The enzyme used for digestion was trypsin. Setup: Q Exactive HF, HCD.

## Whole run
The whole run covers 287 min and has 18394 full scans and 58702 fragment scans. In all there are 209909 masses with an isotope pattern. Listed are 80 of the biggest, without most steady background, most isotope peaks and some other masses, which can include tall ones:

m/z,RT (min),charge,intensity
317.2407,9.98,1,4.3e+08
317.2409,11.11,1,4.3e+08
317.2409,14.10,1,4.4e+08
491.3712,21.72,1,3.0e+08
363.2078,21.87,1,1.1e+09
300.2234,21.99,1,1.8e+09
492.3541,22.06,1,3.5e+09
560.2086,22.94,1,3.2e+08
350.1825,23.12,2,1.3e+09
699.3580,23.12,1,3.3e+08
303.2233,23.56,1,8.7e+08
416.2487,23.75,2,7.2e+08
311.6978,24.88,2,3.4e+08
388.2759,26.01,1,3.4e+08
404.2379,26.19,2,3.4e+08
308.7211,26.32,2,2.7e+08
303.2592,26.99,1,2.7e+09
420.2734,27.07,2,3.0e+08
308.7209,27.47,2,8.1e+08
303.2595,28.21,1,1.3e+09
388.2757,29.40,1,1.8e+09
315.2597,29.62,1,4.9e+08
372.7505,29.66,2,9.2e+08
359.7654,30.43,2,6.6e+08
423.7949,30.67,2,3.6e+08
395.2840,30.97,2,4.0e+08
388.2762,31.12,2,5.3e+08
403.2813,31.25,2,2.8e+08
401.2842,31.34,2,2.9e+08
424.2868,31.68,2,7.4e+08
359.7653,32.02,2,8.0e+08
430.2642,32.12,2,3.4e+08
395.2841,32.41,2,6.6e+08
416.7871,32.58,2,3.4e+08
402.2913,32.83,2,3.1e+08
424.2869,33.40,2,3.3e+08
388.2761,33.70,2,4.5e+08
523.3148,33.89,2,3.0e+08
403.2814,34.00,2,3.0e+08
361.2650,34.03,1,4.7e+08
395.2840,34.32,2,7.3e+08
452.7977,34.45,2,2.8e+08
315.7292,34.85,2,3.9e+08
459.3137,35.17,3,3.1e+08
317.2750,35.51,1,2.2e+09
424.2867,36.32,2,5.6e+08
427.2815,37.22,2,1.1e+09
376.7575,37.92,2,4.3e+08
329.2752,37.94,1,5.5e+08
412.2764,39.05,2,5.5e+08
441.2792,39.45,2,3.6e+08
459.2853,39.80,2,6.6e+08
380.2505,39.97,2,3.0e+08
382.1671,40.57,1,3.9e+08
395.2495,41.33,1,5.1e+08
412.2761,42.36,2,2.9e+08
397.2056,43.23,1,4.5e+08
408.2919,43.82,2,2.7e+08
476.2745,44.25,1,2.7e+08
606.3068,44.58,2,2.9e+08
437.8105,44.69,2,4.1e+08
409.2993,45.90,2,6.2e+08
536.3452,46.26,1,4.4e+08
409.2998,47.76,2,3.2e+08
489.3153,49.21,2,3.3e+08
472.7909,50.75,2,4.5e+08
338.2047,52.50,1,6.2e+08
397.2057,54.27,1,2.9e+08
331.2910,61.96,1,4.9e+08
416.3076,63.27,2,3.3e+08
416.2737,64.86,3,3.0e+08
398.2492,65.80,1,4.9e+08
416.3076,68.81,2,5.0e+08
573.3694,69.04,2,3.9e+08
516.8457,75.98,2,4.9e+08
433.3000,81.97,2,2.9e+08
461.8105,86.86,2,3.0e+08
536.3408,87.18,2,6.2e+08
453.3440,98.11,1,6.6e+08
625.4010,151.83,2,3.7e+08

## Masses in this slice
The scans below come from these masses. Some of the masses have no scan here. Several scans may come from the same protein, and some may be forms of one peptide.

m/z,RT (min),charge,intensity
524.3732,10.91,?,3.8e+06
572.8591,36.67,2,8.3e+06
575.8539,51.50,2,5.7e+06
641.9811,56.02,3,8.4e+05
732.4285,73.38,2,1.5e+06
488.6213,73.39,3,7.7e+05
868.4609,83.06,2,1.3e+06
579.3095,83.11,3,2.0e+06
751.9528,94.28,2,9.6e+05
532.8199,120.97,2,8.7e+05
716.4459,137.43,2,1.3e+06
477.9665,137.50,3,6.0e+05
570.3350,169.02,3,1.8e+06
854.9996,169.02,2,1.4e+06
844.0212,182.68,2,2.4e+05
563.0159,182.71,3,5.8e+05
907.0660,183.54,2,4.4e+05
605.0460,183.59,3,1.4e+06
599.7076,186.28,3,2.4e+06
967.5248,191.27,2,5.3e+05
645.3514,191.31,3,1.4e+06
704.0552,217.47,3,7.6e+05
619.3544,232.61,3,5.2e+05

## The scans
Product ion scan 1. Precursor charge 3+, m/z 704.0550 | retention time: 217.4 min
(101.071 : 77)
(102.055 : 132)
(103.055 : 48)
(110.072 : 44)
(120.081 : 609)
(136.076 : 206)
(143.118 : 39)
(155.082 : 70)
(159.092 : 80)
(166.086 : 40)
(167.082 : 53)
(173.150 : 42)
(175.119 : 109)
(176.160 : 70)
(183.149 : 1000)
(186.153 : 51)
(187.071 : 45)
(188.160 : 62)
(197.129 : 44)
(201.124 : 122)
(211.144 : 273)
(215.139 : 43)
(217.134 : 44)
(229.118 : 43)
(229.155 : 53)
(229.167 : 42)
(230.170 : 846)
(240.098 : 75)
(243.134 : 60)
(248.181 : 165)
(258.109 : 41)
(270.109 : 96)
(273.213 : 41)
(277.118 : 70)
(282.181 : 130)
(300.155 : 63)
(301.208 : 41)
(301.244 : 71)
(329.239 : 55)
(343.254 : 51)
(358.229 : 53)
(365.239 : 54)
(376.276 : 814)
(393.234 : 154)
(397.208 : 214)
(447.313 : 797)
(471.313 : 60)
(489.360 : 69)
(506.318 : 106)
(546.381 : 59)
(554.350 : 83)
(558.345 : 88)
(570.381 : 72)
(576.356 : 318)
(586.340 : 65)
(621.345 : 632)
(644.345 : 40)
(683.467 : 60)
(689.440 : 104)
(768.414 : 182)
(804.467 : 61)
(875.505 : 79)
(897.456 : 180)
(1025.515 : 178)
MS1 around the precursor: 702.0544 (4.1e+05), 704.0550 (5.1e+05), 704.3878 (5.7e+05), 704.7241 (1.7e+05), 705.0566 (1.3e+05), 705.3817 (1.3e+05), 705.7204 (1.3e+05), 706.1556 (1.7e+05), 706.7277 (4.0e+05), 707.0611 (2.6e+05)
Peptide matches:
- (+229.16)-YLDFEQPIADLEAK(+229.16) (99%)
Ion assignments:
* 101.071 = Q immonium
* 102.055 = E immonium
* 120.081 = F immonium
* 136.076 = Y immonium
* 183.149 = internal PI-CO
* 187.071 = internal AD
* 201.124 = internal LD-CO
* 211.144 = internal PI
* 215.139 = internal LE-CO
* 229.118 = internal LD
* 230.170 = tag ion
* 240.098 = internal EQ-H2O
* 243.134 = internal LE
* 258.109 = internal EQ
* 277.118 = internal FE
* 282.181 = internal PIA
* 300.155 = internal IAD
* 365.239 = a1
* 376.276 = y1
* 393.234 = b1
* 397.208 = internal PIAD
* 447.313 = y2
* 506.318 = b2
* 558.345 = y3-H2O
* 576.356 = y3
* 621.345 = b3
* 689.440 = y4
* 768.414 = b4
* 804.467 = y5
* 875.505 = y6
* 897.456 = b5
* 1025.515 = b6

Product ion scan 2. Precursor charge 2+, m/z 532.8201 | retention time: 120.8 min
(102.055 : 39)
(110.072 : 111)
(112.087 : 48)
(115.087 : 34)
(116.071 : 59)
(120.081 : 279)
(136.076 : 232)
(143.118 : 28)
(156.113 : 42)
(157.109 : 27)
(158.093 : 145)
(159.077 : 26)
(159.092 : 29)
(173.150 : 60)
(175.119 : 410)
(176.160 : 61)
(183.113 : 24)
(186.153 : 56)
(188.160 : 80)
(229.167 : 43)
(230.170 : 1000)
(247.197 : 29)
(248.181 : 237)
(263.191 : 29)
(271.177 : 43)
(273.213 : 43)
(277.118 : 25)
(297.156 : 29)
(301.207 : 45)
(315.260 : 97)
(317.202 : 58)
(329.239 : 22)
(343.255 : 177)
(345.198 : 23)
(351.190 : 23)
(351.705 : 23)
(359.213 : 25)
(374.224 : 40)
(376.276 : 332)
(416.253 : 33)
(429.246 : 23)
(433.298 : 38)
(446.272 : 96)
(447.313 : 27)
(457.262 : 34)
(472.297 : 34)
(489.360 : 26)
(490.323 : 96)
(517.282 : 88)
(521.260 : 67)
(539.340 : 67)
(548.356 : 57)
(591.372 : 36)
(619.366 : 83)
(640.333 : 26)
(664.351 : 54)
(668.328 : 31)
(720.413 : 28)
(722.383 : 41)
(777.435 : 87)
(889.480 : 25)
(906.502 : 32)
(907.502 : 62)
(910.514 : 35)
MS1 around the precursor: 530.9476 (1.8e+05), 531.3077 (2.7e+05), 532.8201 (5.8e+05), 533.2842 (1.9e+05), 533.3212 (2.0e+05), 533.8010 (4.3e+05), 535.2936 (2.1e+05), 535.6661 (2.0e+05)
Peptide matches:
- (+229.16)-LFETGLR (50%)
- (+229.16)-LFETGIR (50%)
The sequence fits with Ile and with Leu.
From: EF-hand domain-containing protein (EMIHUDRAFT_232570, R1FBU9)
Ion assignments (first sequence):
* 102.055 = E immonium
* 112.087 = R-NH3 immonium
* 120.081 = F immonium
* 157.109 = y1-H2O
* 158.093 = y1-NH3
* 175.119 = y1
* 230.170 = tag ion
* 271.177 = y2-NH3
* 315.260 = a1
* 343.255 = b1
* 429.246 = y4-NH3
* 446.272 = y4
* 490.323 = b2
* 591.372 = a3
* 619.366 = b3
* 720.413 = b4
* 722.383 = y6
* 777.435 = b5

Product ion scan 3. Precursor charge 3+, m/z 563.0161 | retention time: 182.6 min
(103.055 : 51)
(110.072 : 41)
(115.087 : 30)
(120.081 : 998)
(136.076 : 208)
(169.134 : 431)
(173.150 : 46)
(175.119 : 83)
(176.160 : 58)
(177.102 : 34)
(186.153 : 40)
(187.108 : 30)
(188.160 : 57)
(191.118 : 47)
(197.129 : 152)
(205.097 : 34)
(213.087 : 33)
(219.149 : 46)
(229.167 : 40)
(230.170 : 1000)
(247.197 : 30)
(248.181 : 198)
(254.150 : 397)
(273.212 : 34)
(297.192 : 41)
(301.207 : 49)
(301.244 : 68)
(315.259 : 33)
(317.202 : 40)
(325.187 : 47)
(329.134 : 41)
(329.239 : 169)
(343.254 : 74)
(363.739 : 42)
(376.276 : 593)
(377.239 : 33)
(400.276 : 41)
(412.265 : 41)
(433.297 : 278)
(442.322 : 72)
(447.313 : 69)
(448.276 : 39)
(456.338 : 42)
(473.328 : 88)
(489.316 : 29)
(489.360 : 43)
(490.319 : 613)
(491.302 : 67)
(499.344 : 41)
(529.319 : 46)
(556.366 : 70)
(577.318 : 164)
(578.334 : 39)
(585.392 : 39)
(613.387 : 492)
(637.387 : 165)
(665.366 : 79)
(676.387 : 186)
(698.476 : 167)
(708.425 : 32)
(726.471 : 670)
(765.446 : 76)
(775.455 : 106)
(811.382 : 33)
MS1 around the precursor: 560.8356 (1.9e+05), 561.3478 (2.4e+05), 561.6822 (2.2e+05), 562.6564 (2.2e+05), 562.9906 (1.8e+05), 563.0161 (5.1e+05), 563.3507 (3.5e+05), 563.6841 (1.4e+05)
Peptide matches:
- (+229.16)-VIGGGLPVGAFGGK(+229.16) (99%)
Ion assignments:
* 120.081 = F immonium
* 169.134 = internal PV-CO
* 177.102 = internal FG-CO
* 197.129 = internal PV
* 205.097 = internal FG
* 230.170 = tag ion
* 254.150 = internal PVG
* 301.244 = a1
* 325.187 = internal GGLP
* 329.239 = b1
* 376.276 = y1
* 433.297 = y2
* 442.322 = b2
* 490.319 = y3
* 499.344 = b3
* 529.319 = y9-NH3++
* 556.366 = b4
* 585.392 = a5
* 613.387 = b5
* 637.387 = y4
* 698.476 = a6
* 708.425 = y5
* 726.471 = b6
* 765.446 = y6

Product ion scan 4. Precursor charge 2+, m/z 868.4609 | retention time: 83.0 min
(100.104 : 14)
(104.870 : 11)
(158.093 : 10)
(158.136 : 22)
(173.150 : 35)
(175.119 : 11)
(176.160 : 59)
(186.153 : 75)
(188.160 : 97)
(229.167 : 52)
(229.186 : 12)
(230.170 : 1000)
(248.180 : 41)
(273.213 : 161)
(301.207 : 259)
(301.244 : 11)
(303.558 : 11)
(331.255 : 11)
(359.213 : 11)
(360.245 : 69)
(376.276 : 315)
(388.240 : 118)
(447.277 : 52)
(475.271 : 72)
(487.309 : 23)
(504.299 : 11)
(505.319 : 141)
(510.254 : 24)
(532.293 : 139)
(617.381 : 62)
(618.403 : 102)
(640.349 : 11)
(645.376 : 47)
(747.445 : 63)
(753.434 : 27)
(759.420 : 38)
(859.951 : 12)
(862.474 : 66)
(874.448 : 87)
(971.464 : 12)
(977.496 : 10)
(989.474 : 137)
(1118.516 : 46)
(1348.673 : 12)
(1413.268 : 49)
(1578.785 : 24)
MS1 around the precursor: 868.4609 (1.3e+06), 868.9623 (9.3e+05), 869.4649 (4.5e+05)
Peptide matches:
- (+229.16)-ASSGLNDDEIEK(+229.16) (99%)
Ion assignments:
* 230.170 = tag ion
* 273.213 = a1
* 301.207 = b1
* 360.245 = a2
* 376.276 = y1
* 388.240 = b2
* 447.277 = a3
* 475.271 = b3
* 487.309 = y2-H2O
* 504.299 = a4
* 505.319 = y2
* 532.293 = b4
* 617.381 = a5
* 618.403 = y3
* 645.376 = b5
* 747.445 = y4
* 759.420 = b6
* 859.951 = parent-NH3++
* 862.474 = y5
* 874.448 = b7
* 971.464 = b8-H2O
* 977.496 = y6
* 989.474 = b8
* 1118.516 = b9
* 1348.673 = y10

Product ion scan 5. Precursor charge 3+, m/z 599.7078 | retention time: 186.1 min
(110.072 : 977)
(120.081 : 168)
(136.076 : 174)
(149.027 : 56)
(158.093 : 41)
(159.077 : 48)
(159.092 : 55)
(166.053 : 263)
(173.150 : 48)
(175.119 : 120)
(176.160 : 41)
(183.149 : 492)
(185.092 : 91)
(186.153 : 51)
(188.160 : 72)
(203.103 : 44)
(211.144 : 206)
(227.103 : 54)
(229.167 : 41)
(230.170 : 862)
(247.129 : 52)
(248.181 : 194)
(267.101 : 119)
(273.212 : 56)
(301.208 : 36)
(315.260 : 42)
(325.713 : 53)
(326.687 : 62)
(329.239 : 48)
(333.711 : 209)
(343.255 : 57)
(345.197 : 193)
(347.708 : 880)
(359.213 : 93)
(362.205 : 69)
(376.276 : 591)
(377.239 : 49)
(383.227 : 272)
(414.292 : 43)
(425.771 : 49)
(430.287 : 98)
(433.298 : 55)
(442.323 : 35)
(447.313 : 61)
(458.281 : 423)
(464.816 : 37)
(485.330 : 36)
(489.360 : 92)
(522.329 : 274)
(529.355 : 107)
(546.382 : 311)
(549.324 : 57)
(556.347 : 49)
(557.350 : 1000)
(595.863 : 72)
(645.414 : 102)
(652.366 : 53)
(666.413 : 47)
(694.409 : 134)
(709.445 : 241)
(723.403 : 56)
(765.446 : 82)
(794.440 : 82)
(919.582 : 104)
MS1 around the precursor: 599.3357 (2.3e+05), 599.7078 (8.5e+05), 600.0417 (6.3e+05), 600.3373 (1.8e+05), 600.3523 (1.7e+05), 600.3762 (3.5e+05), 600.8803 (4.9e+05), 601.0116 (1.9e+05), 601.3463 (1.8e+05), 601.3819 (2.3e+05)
Peptide matches:
- (+229.16)-DLVHAIPLYGIK(+229.16) (99%)
Ion assignments:
* 110.072 = H immonium
* 136.076 = Y immonium
* 183.149 = internal IP-CO
* 211.144 = internal IP
* 230.170 = tag ion
* 345.197 = b1
* 347.708 = b4++
* 376.276 = y1
* 383.227 = b5++
* 430.287 = a2
* 458.281 = b2
* 489.360 = y2
* 529.355 = a3
* 546.382 = y3
* 557.350 = b3
* 666.413 = a4
* 694.409 = b4
* 709.445 = y4
* 765.446 = b5
* 919.582 = y6

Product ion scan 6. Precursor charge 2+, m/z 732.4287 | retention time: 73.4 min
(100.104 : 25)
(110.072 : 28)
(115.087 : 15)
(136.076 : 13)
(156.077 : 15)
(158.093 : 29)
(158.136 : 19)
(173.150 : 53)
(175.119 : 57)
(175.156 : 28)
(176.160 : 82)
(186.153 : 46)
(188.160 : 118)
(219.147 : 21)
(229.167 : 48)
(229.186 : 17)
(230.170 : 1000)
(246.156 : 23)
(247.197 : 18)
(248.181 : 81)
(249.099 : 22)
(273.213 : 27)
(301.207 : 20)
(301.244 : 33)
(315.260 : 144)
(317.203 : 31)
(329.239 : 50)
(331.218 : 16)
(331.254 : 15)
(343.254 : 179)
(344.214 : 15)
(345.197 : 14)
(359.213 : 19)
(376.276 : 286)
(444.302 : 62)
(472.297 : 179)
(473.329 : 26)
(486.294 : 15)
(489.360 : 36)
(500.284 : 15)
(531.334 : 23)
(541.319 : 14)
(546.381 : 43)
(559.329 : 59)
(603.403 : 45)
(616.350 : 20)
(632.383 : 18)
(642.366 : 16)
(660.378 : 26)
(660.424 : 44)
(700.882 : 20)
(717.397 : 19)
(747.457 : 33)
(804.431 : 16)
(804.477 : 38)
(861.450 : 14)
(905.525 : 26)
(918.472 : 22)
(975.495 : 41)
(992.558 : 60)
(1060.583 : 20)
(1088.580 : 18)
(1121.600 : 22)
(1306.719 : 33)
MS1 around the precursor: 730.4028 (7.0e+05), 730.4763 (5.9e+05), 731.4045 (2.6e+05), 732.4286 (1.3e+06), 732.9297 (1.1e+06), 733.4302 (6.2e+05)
Peptide matches:
- (+229.16)-LESTGSGGGLK(+229.16) (99%)
Ion assignments:
* 230.170 = tag ion
* 315.260 = a1
* 343.254 = b1
* 376.276 = y1
* 444.302 = a2
* 472.297 = b2
* 489.360 = y2
* 531.334 = a3
* 541.319 = b3-H2O
* 546.381 = y3
* 559.329 = b3
* 603.403 = y4
* 632.383 = a4
* 642.366 = b4-H2O
* 660.378 = b4
* 660.424 = y5
* 717.397 = b5
* 747.457 = y6
* 804.431 = b6
* 804.477 = y7
* 861.450 = b7
* 905.525 = y8
* 918.472 = b8
* 975.495 = b9
* 992.558 = y9
* 1060.583 = a10
* 1088.580 = b10
* 1121.600 = y10

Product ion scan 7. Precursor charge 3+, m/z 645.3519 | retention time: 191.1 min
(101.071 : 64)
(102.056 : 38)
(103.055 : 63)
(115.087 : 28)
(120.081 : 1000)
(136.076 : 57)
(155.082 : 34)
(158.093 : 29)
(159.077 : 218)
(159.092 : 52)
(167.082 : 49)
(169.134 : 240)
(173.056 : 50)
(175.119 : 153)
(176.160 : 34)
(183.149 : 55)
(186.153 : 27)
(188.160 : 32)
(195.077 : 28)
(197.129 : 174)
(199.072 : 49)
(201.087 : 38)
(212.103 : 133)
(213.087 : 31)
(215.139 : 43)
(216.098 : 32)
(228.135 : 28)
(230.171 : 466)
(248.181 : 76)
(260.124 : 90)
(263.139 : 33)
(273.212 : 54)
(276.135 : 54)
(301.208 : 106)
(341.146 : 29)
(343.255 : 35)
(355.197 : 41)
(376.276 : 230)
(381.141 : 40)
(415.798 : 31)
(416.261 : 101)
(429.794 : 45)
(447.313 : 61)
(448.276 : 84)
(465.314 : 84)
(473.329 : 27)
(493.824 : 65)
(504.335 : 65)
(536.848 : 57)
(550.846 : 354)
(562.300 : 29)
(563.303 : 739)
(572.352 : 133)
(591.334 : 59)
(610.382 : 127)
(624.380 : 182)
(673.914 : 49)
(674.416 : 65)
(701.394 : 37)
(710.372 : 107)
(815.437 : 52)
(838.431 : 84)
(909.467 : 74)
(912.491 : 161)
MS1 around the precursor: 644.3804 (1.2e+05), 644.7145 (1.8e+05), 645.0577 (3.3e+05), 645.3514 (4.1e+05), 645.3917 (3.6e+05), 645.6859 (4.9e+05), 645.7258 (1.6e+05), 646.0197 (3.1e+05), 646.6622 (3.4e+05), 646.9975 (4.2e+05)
Peptide matches:
- (+229.16)-AFDFQALPNEGVGLAR (99%)
Ion assignments:
* 101.071 = Q immonium
* 102.056 = E immonium
* 120.081 = F immonium
* 158.093 = y1-NH3
* 175.119 = y1
* 212.103 = internal PN
* 230.171 = tag ion
* 273.212 = a1
* 276.135 = internal FQ
* 301.208 = b1
* 341.146 = internal PNE
* 416.261 = y4
* 448.276 = b2
* 563.303 = b3
* 572.352 = y6
* 701.394 = y7
* 710.372 = b4
* 815.437 = y8
* 838.431 = b5
* 909.467 = b6
* 912.491 = y9

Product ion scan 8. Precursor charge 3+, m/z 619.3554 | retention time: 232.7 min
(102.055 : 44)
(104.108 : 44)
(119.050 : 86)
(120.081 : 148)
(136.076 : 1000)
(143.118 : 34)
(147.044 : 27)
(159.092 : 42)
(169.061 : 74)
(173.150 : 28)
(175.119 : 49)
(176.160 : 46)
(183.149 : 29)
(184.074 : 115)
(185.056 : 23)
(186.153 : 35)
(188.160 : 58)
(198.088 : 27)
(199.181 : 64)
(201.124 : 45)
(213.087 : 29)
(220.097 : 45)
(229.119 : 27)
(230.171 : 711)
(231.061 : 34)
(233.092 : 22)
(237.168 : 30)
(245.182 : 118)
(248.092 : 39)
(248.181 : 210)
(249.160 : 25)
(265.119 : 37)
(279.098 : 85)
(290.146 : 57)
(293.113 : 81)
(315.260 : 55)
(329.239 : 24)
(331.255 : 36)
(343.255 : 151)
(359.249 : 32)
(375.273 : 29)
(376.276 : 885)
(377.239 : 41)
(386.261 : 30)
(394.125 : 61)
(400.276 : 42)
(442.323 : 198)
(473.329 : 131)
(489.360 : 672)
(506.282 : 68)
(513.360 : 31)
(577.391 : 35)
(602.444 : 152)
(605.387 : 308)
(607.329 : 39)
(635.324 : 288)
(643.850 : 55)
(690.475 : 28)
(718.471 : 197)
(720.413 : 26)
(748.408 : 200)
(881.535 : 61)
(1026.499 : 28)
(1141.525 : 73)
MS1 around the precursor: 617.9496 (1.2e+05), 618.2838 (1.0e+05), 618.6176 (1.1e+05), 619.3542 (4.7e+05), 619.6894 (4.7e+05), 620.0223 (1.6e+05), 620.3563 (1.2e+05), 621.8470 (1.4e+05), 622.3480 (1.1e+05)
Peptide matches:
- (+229.16)-FEELYDDLLLK(+229.16) (99%)
Ion assignments:
* 102.055 = E immonium
* 120.081 = F immonium
* 136.076 = Y immonium
* 201.124 = internal DL-CO
* 229.119 = internal DL
* 230.171 = tag ion
* 231.061 = internal DD
* 245.182 = y2++
* 279.098 = internal YD
* 359.249 = y1-NH3
* 376.276 = y1
* 377.239 = b1
* 394.125 = internal YDD
* 489.360 = y2
* 506.282 = b2
* 602.444 = y3
* 607.329 = a3
* 635.324 = b3
* 720.413 = a4
* 748.408 = b4
* 1026.499 = b6
* 1141.525 = b7

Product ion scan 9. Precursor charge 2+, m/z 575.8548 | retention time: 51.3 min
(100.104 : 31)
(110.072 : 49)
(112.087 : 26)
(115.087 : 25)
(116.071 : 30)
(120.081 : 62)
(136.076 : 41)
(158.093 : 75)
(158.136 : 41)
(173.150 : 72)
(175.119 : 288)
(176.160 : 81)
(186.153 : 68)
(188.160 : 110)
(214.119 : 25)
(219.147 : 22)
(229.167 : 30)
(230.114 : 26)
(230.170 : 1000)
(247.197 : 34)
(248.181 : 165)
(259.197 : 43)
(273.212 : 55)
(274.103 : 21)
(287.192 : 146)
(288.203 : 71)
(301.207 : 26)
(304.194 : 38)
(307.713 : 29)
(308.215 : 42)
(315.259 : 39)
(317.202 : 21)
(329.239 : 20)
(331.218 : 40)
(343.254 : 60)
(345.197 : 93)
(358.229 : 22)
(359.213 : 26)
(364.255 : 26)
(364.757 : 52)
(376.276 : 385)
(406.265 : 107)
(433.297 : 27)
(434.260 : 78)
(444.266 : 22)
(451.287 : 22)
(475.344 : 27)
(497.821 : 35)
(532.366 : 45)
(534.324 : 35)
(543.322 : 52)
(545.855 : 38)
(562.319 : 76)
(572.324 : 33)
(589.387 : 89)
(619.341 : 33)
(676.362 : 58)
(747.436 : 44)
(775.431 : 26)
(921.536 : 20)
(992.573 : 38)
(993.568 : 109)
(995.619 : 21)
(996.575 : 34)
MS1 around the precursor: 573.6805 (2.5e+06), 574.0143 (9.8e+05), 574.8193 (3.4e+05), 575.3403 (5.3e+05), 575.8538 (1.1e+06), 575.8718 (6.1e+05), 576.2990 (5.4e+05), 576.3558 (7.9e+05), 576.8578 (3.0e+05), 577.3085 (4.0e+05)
Peptide matches:
- (+229.16)-GFQGGVK(+229.16) (99%)
Ion assignments:
* 120.081 = F immonium
* 214.119 = internal GGV
* 230.170 = tag ion
* 259.197 = a1
* 287.192 = b1
* 376.276 = y1
* 406.265 = a2
* 434.260 = b2
* 475.344 = y2
* 532.366 = y3
* 534.324 = a3
* 562.319 = b3
* 589.387 = y4
* 619.341 = b4
* 676.362 = b5
* 747.436 = a6
* 775.431 = b6

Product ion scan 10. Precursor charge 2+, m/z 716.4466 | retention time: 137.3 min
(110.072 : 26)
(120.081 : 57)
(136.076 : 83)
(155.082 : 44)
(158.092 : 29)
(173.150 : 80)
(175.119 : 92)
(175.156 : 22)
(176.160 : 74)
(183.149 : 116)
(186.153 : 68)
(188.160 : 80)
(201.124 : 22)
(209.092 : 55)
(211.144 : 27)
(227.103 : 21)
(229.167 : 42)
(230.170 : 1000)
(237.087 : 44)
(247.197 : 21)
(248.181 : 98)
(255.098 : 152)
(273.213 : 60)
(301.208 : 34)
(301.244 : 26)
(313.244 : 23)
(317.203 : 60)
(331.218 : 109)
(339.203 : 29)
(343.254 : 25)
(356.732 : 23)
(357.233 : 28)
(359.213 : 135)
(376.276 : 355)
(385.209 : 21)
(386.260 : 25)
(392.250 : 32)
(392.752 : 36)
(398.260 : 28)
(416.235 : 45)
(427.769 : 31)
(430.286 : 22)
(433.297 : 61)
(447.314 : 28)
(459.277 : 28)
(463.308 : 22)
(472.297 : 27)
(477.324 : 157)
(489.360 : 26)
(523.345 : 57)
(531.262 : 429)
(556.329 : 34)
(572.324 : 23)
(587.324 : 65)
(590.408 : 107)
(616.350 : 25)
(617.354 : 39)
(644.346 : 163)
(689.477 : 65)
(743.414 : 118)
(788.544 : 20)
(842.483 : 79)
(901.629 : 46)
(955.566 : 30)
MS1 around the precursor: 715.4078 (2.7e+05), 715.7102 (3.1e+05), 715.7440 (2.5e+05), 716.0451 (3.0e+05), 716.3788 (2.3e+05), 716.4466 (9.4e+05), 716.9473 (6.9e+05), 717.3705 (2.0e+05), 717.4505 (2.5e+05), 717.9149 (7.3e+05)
Peptide matches:
- (+229.16)-EGDLVVITK(+229.16) (99%)
Ion assignments:
* 230.170 = tag ion
* 331.218 = a1
* 359.213 = b1
* 376.276 = y1
* 385.209 = internal GDLV
* 386.260 = y5-NH3++
* 416.235 = b2
* 477.324 = y2
* 531.262 = b3
* 590.408 = y3
* 616.350 = a4
* 644.346 = b4
* 689.477 = y4
* 743.414 = b5
* 788.544 = y5
* 842.483 = b6
* 901.629 = y6
* 955.566 = b7

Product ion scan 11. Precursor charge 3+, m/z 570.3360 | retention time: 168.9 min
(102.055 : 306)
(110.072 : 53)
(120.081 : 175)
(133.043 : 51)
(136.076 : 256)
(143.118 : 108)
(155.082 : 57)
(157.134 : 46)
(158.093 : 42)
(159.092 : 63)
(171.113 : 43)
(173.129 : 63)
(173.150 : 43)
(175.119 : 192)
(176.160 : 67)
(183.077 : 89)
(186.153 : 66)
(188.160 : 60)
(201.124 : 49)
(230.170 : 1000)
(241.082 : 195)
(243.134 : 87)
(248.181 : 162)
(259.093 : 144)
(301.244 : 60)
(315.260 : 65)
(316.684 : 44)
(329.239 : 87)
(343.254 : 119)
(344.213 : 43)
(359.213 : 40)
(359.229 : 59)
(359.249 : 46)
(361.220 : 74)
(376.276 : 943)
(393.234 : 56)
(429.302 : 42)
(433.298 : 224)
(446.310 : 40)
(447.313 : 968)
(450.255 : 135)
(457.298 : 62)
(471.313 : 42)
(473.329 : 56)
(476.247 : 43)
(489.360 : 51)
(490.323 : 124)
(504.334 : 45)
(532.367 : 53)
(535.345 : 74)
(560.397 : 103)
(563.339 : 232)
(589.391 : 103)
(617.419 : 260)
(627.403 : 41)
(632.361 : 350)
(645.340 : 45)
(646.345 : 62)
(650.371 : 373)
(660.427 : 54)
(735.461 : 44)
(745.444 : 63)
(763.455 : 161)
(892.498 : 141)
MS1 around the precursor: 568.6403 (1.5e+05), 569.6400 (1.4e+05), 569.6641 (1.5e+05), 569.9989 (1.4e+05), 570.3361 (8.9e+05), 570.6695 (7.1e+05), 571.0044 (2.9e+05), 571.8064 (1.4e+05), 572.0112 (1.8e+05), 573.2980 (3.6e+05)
Peptide matches:
- (+229.16)-YGLSLEEAGLAK(+229.16) (99%)
Ion assignments:
* 102.055 = E immonium
* 136.076 = Y immonium
* 143.118 = internal GL-CO
* 171.113 = internal GL
* 173.129 = internal LS-CO
* 201.124 = internal LS
* 230.170 = tag ion
* 241.082 = internal EE-H2O
* 243.134 = internal LE
* 259.093 = internal EE
* 359.249 = y1-NH3
* 376.276 = y1
* 393.234 = b1
* 429.302 = y2-H2O
* 447.313 = y2
* 450.255 = b2
* 535.345 = a3
* 560.397 = y3
* 563.339 = b3
* 617.419 = y4
* 632.361 = b4-H2O
* 650.371 = b4
* 735.461 = a5
* 745.444 = b5-H2O
* 763.455 = b5
* 892.498 = b6

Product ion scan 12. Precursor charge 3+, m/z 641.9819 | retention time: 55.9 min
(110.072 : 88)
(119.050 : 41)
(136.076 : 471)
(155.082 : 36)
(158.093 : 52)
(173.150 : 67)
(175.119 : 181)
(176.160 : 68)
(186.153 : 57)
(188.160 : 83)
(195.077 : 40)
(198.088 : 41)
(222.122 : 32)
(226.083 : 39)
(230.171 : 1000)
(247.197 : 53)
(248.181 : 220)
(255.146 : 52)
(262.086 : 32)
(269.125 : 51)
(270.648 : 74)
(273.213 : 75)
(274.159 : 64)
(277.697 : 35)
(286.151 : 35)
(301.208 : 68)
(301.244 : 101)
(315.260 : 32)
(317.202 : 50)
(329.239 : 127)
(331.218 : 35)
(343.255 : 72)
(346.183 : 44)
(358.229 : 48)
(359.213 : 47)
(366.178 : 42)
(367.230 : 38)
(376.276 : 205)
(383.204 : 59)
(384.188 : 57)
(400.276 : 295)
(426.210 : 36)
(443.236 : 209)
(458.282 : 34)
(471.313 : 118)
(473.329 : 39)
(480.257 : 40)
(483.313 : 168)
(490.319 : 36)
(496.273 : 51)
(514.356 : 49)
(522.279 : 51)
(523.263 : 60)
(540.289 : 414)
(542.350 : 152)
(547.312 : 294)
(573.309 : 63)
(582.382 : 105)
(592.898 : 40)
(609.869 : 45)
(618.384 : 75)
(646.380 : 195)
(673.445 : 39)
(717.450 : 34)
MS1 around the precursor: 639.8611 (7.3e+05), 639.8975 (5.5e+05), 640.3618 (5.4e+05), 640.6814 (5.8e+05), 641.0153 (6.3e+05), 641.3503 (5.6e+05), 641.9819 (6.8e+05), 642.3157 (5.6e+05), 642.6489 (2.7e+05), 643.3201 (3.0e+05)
Peptide matches:
- (+229.16)-VAM(+15.99)VYGQM(+15.99)NEPPGNR (99%)
Ion assignments:
* 136.076 = Y immonium
* 158.093 = y1-NH3
* 175.119 = y1
* 222.122 = y4++
* 230.171 = tag ion
* 269.125 = internal PGN
* 270.648 = y5++
* 301.244 = a1
* 329.239 = b1
* 346.183 = y3
* 366.178 = internal PPGN
* 400.276 = b2
* 426.210 = y4-NH3
* 443.236 = y4
* 483.313 = b3-CH4SO
* 523.263 = y5-NH3
* 540.289 = y5
* 547.312 = b3
* 582.382 = b4-CH4SO
* 618.384 = a4
* 646.380 = b4

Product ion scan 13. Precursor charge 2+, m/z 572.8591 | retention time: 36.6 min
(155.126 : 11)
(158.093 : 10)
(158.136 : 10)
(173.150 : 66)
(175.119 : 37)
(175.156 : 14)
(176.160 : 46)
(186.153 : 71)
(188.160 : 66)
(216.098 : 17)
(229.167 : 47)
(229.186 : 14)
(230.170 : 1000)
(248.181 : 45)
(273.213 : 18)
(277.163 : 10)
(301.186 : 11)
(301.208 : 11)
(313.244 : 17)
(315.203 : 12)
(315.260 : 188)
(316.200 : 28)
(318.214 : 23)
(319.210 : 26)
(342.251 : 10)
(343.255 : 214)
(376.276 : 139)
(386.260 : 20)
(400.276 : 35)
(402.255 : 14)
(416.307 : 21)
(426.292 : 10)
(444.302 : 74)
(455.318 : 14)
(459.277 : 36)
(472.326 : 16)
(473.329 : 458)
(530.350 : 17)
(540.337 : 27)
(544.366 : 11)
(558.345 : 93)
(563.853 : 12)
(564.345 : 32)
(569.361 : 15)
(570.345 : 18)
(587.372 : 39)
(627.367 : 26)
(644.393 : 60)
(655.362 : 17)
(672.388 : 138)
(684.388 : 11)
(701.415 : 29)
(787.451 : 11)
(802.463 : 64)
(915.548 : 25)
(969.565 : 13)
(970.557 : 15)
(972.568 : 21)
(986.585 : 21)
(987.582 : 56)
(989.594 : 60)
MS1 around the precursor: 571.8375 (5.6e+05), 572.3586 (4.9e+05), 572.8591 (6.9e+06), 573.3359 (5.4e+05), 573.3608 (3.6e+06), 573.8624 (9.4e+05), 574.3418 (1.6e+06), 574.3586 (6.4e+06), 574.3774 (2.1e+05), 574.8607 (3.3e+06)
Peptide matches:
- (+229.16)-ITNGGPK(+229.16) (70%)
Ion assignments:
* 216.098 = internal TN
* 230.170 = tag ion
* 315.260 = a1
* 343.255 = b1
* 376.276 = y1
* 416.307 = a2
* 426.292 = b2-H2O
* 444.302 = b2
* 455.318 = y2-H2O
* 473.329 = y2
* 530.350 = y3
* 540.337 = b3-H2O
* 558.345 = b3
* 563.853 = parent-H2O++
* 564.345 = parent-NH3++
* 569.361 = y4-H2O
* 570.345 = y4-NH3
* 587.372 = y4
* 644.393 = a5
* 655.362 = b5-NH3
* 672.388 = b5
* 684.388 = y5-NH3
* 701.415 = y5
* 802.463 = y6

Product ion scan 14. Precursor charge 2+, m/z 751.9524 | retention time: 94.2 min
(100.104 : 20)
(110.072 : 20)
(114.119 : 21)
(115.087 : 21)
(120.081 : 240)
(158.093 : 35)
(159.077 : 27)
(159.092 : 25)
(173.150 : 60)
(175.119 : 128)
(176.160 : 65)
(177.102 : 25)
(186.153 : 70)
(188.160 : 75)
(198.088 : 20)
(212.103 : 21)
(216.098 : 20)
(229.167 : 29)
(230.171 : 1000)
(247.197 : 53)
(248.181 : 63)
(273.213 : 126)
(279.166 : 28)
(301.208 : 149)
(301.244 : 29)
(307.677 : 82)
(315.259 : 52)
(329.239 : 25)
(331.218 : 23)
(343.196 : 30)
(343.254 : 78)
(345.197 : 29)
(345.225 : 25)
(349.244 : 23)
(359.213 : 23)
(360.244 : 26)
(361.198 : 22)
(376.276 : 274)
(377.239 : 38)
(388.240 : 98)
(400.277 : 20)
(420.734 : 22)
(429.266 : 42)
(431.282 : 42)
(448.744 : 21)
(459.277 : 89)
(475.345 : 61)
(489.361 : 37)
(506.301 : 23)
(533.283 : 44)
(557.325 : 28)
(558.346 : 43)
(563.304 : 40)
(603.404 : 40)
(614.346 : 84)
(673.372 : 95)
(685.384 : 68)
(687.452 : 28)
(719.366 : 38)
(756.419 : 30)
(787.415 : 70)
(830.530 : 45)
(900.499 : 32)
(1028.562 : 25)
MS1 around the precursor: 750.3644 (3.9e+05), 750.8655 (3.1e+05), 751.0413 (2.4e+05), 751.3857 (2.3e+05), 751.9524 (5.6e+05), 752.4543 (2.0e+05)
Peptide matches:
- (+229.16)-ASAVDNIQVK(+229.16) (99%)
Ion assignments:
* 230.171 = tag ion
* 273.213 = a1
* 301.208 = b1
* 360.244 = a2
* 376.276 = y1
* 388.240 = b2
* 431.282 = a3
* 459.277 = b3
* 475.345 = y2
* 558.346 = b4
* 603.404 = y3
* 673.372 = b5
* 787.415 = b6
* 830.530 = y5
* 900.499 = b7
* 1028.562 = b8

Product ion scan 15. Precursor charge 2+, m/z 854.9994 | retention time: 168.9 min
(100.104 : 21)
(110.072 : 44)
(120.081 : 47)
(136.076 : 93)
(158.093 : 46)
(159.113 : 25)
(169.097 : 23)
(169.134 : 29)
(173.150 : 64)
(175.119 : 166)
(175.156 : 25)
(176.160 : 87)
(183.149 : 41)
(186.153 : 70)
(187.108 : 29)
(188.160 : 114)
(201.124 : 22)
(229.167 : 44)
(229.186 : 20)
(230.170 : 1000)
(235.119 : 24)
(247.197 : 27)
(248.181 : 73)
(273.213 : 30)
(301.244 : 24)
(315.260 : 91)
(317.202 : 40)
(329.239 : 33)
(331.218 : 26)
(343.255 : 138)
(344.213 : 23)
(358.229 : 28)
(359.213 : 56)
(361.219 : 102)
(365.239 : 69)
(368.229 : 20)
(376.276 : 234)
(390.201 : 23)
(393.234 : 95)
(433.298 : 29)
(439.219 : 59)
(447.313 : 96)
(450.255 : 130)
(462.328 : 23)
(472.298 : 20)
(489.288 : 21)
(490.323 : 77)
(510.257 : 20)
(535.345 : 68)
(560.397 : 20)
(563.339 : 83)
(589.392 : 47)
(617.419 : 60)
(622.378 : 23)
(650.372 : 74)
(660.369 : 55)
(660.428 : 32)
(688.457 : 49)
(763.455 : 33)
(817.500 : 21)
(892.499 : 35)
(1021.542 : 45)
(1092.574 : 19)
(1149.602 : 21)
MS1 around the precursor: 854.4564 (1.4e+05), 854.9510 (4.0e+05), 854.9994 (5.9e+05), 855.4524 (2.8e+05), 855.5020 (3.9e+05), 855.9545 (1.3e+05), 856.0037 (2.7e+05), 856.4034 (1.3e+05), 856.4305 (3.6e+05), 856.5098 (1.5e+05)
The same neutral mass as scan 11, in a different charge state and at about the same time. The peaks in common include scan 11's b3, b4, b5, b6, y1, y2, y3 and y4.
Peptide matches:
- (+229.16)-YGLSLEEAGLAK(+229.16) (99%)
Ion assignments:
* 136.076 = Y immonium
* 230.170 = tag ion
* 365.239 = a1
* 376.276 = y1
* 393.234 = b1
* 447.313 = y2
* 450.255 = b2
* 535.345 = a3
* 560.397 = y3
* 563.339 = b3
* 617.419 = y4
* 622.378 = a4
* 650.372 = b4
* 688.457 = y5
* 763.455 = b5
* 817.500 = y6
* 892.499 = b6
* 1021.542 = b7
* 1092.574 = b8
* 1149.602 = b9

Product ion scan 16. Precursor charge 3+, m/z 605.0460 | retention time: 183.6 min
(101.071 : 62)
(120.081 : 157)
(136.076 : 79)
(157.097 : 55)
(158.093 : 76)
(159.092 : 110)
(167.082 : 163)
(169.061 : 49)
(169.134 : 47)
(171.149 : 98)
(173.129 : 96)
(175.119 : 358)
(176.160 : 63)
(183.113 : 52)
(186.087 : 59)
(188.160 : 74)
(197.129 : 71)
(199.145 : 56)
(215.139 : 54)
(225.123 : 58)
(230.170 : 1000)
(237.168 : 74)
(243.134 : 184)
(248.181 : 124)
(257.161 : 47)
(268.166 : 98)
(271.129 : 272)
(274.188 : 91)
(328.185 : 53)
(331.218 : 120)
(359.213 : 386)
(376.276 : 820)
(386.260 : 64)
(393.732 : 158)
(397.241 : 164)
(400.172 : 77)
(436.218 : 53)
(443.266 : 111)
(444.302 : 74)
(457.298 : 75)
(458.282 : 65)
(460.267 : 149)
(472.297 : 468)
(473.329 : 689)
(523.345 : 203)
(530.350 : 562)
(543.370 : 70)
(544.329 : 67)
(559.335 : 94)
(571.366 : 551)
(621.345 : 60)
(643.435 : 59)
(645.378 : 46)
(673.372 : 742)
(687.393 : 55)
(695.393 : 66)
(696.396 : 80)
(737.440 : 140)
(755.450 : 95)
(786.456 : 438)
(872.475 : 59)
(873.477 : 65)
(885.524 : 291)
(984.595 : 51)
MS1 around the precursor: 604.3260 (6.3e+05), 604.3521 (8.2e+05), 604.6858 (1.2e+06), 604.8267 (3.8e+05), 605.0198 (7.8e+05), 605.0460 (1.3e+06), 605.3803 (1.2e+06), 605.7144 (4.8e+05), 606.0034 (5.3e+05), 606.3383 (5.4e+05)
Peptide matches:
- (+229.16)-GVASEIVVVSIGPK(+229.16) (99%)
Ion assignments:
* 230.170 = tag ion
* 237.168 = y2++
* 268.166 = internal IGP
* 376.276 = y1
* 386.260 = b2
* 457.298 = b3
* 473.329 = y2
* 530.350 = y3
* 544.329 = b4
* 643.435 = y4
* 645.378 = a5
* 673.372 = b5
* 786.456 = b6
* 885.524 = b7
* 984.595 = b8

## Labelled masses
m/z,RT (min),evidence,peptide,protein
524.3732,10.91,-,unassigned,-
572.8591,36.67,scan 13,(+229.16)-ITNGGPK(+229.16) (uncertain),-
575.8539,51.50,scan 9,(+229.16)-GFQGGVK(+229.16),-
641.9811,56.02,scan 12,(+229.16)-VAM(+15.99)VYGQM(+15.99)NEPPGNR,-
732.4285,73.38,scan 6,(+229.16)-LESTGSGGGLK(+229.16),-
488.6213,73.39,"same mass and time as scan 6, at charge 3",(+229.16)-LESTGSGGGLK(+229.16),-
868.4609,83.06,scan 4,(+229.16)-ASSGLNDDEIEK(+229.16),-
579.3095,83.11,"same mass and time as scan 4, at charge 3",(+229.16)-ASSGLNDDEIEK(+229.16),-
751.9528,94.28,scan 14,(+229.16)-ASAVDNIQVK(+229.16),-
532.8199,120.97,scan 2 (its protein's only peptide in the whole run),(+229.16)-LFETGLR (I or L uncertain),EF-hand domain-containing protein (R1FBU9) (rests on one peptide)
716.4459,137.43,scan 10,(+229.16)-EGDLVVITK(+229.16),-
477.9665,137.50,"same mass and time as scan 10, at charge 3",(+229.16)-EGDLVVITK(+229.16),-
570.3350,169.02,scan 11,(+229.16)-YGLSLEEAGLAK(+229.16),-
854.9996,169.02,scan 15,(+229.16)-YGLSLEEAGLAK(+229.16),-
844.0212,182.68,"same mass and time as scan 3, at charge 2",(+229.16)-VIGGGLPVGAFGGK(+229.16),-
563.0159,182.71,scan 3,(+229.16)-VIGGGLPVGAFGGK(+229.16),-
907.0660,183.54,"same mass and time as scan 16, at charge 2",(+229.16)-GVASEIVVVSIGPK(+229.16),-
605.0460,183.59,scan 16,(+229.16)-GVASEIVVVSIGPK(+229.16),-
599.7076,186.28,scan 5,(+229.16)-DLVHAIPLYGIK(+229.16),-
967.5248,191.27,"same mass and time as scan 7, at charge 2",(+229.16)-AFDFQALPNEGVGLAR,-
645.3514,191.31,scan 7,(+229.16)-AFDFQALPNEGVGLAR,-
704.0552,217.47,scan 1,(+229.16)-YLDFEQPIADLEAK(+229.16),-
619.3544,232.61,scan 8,(+229.16)-FEELYDDLLLK(+229.16),-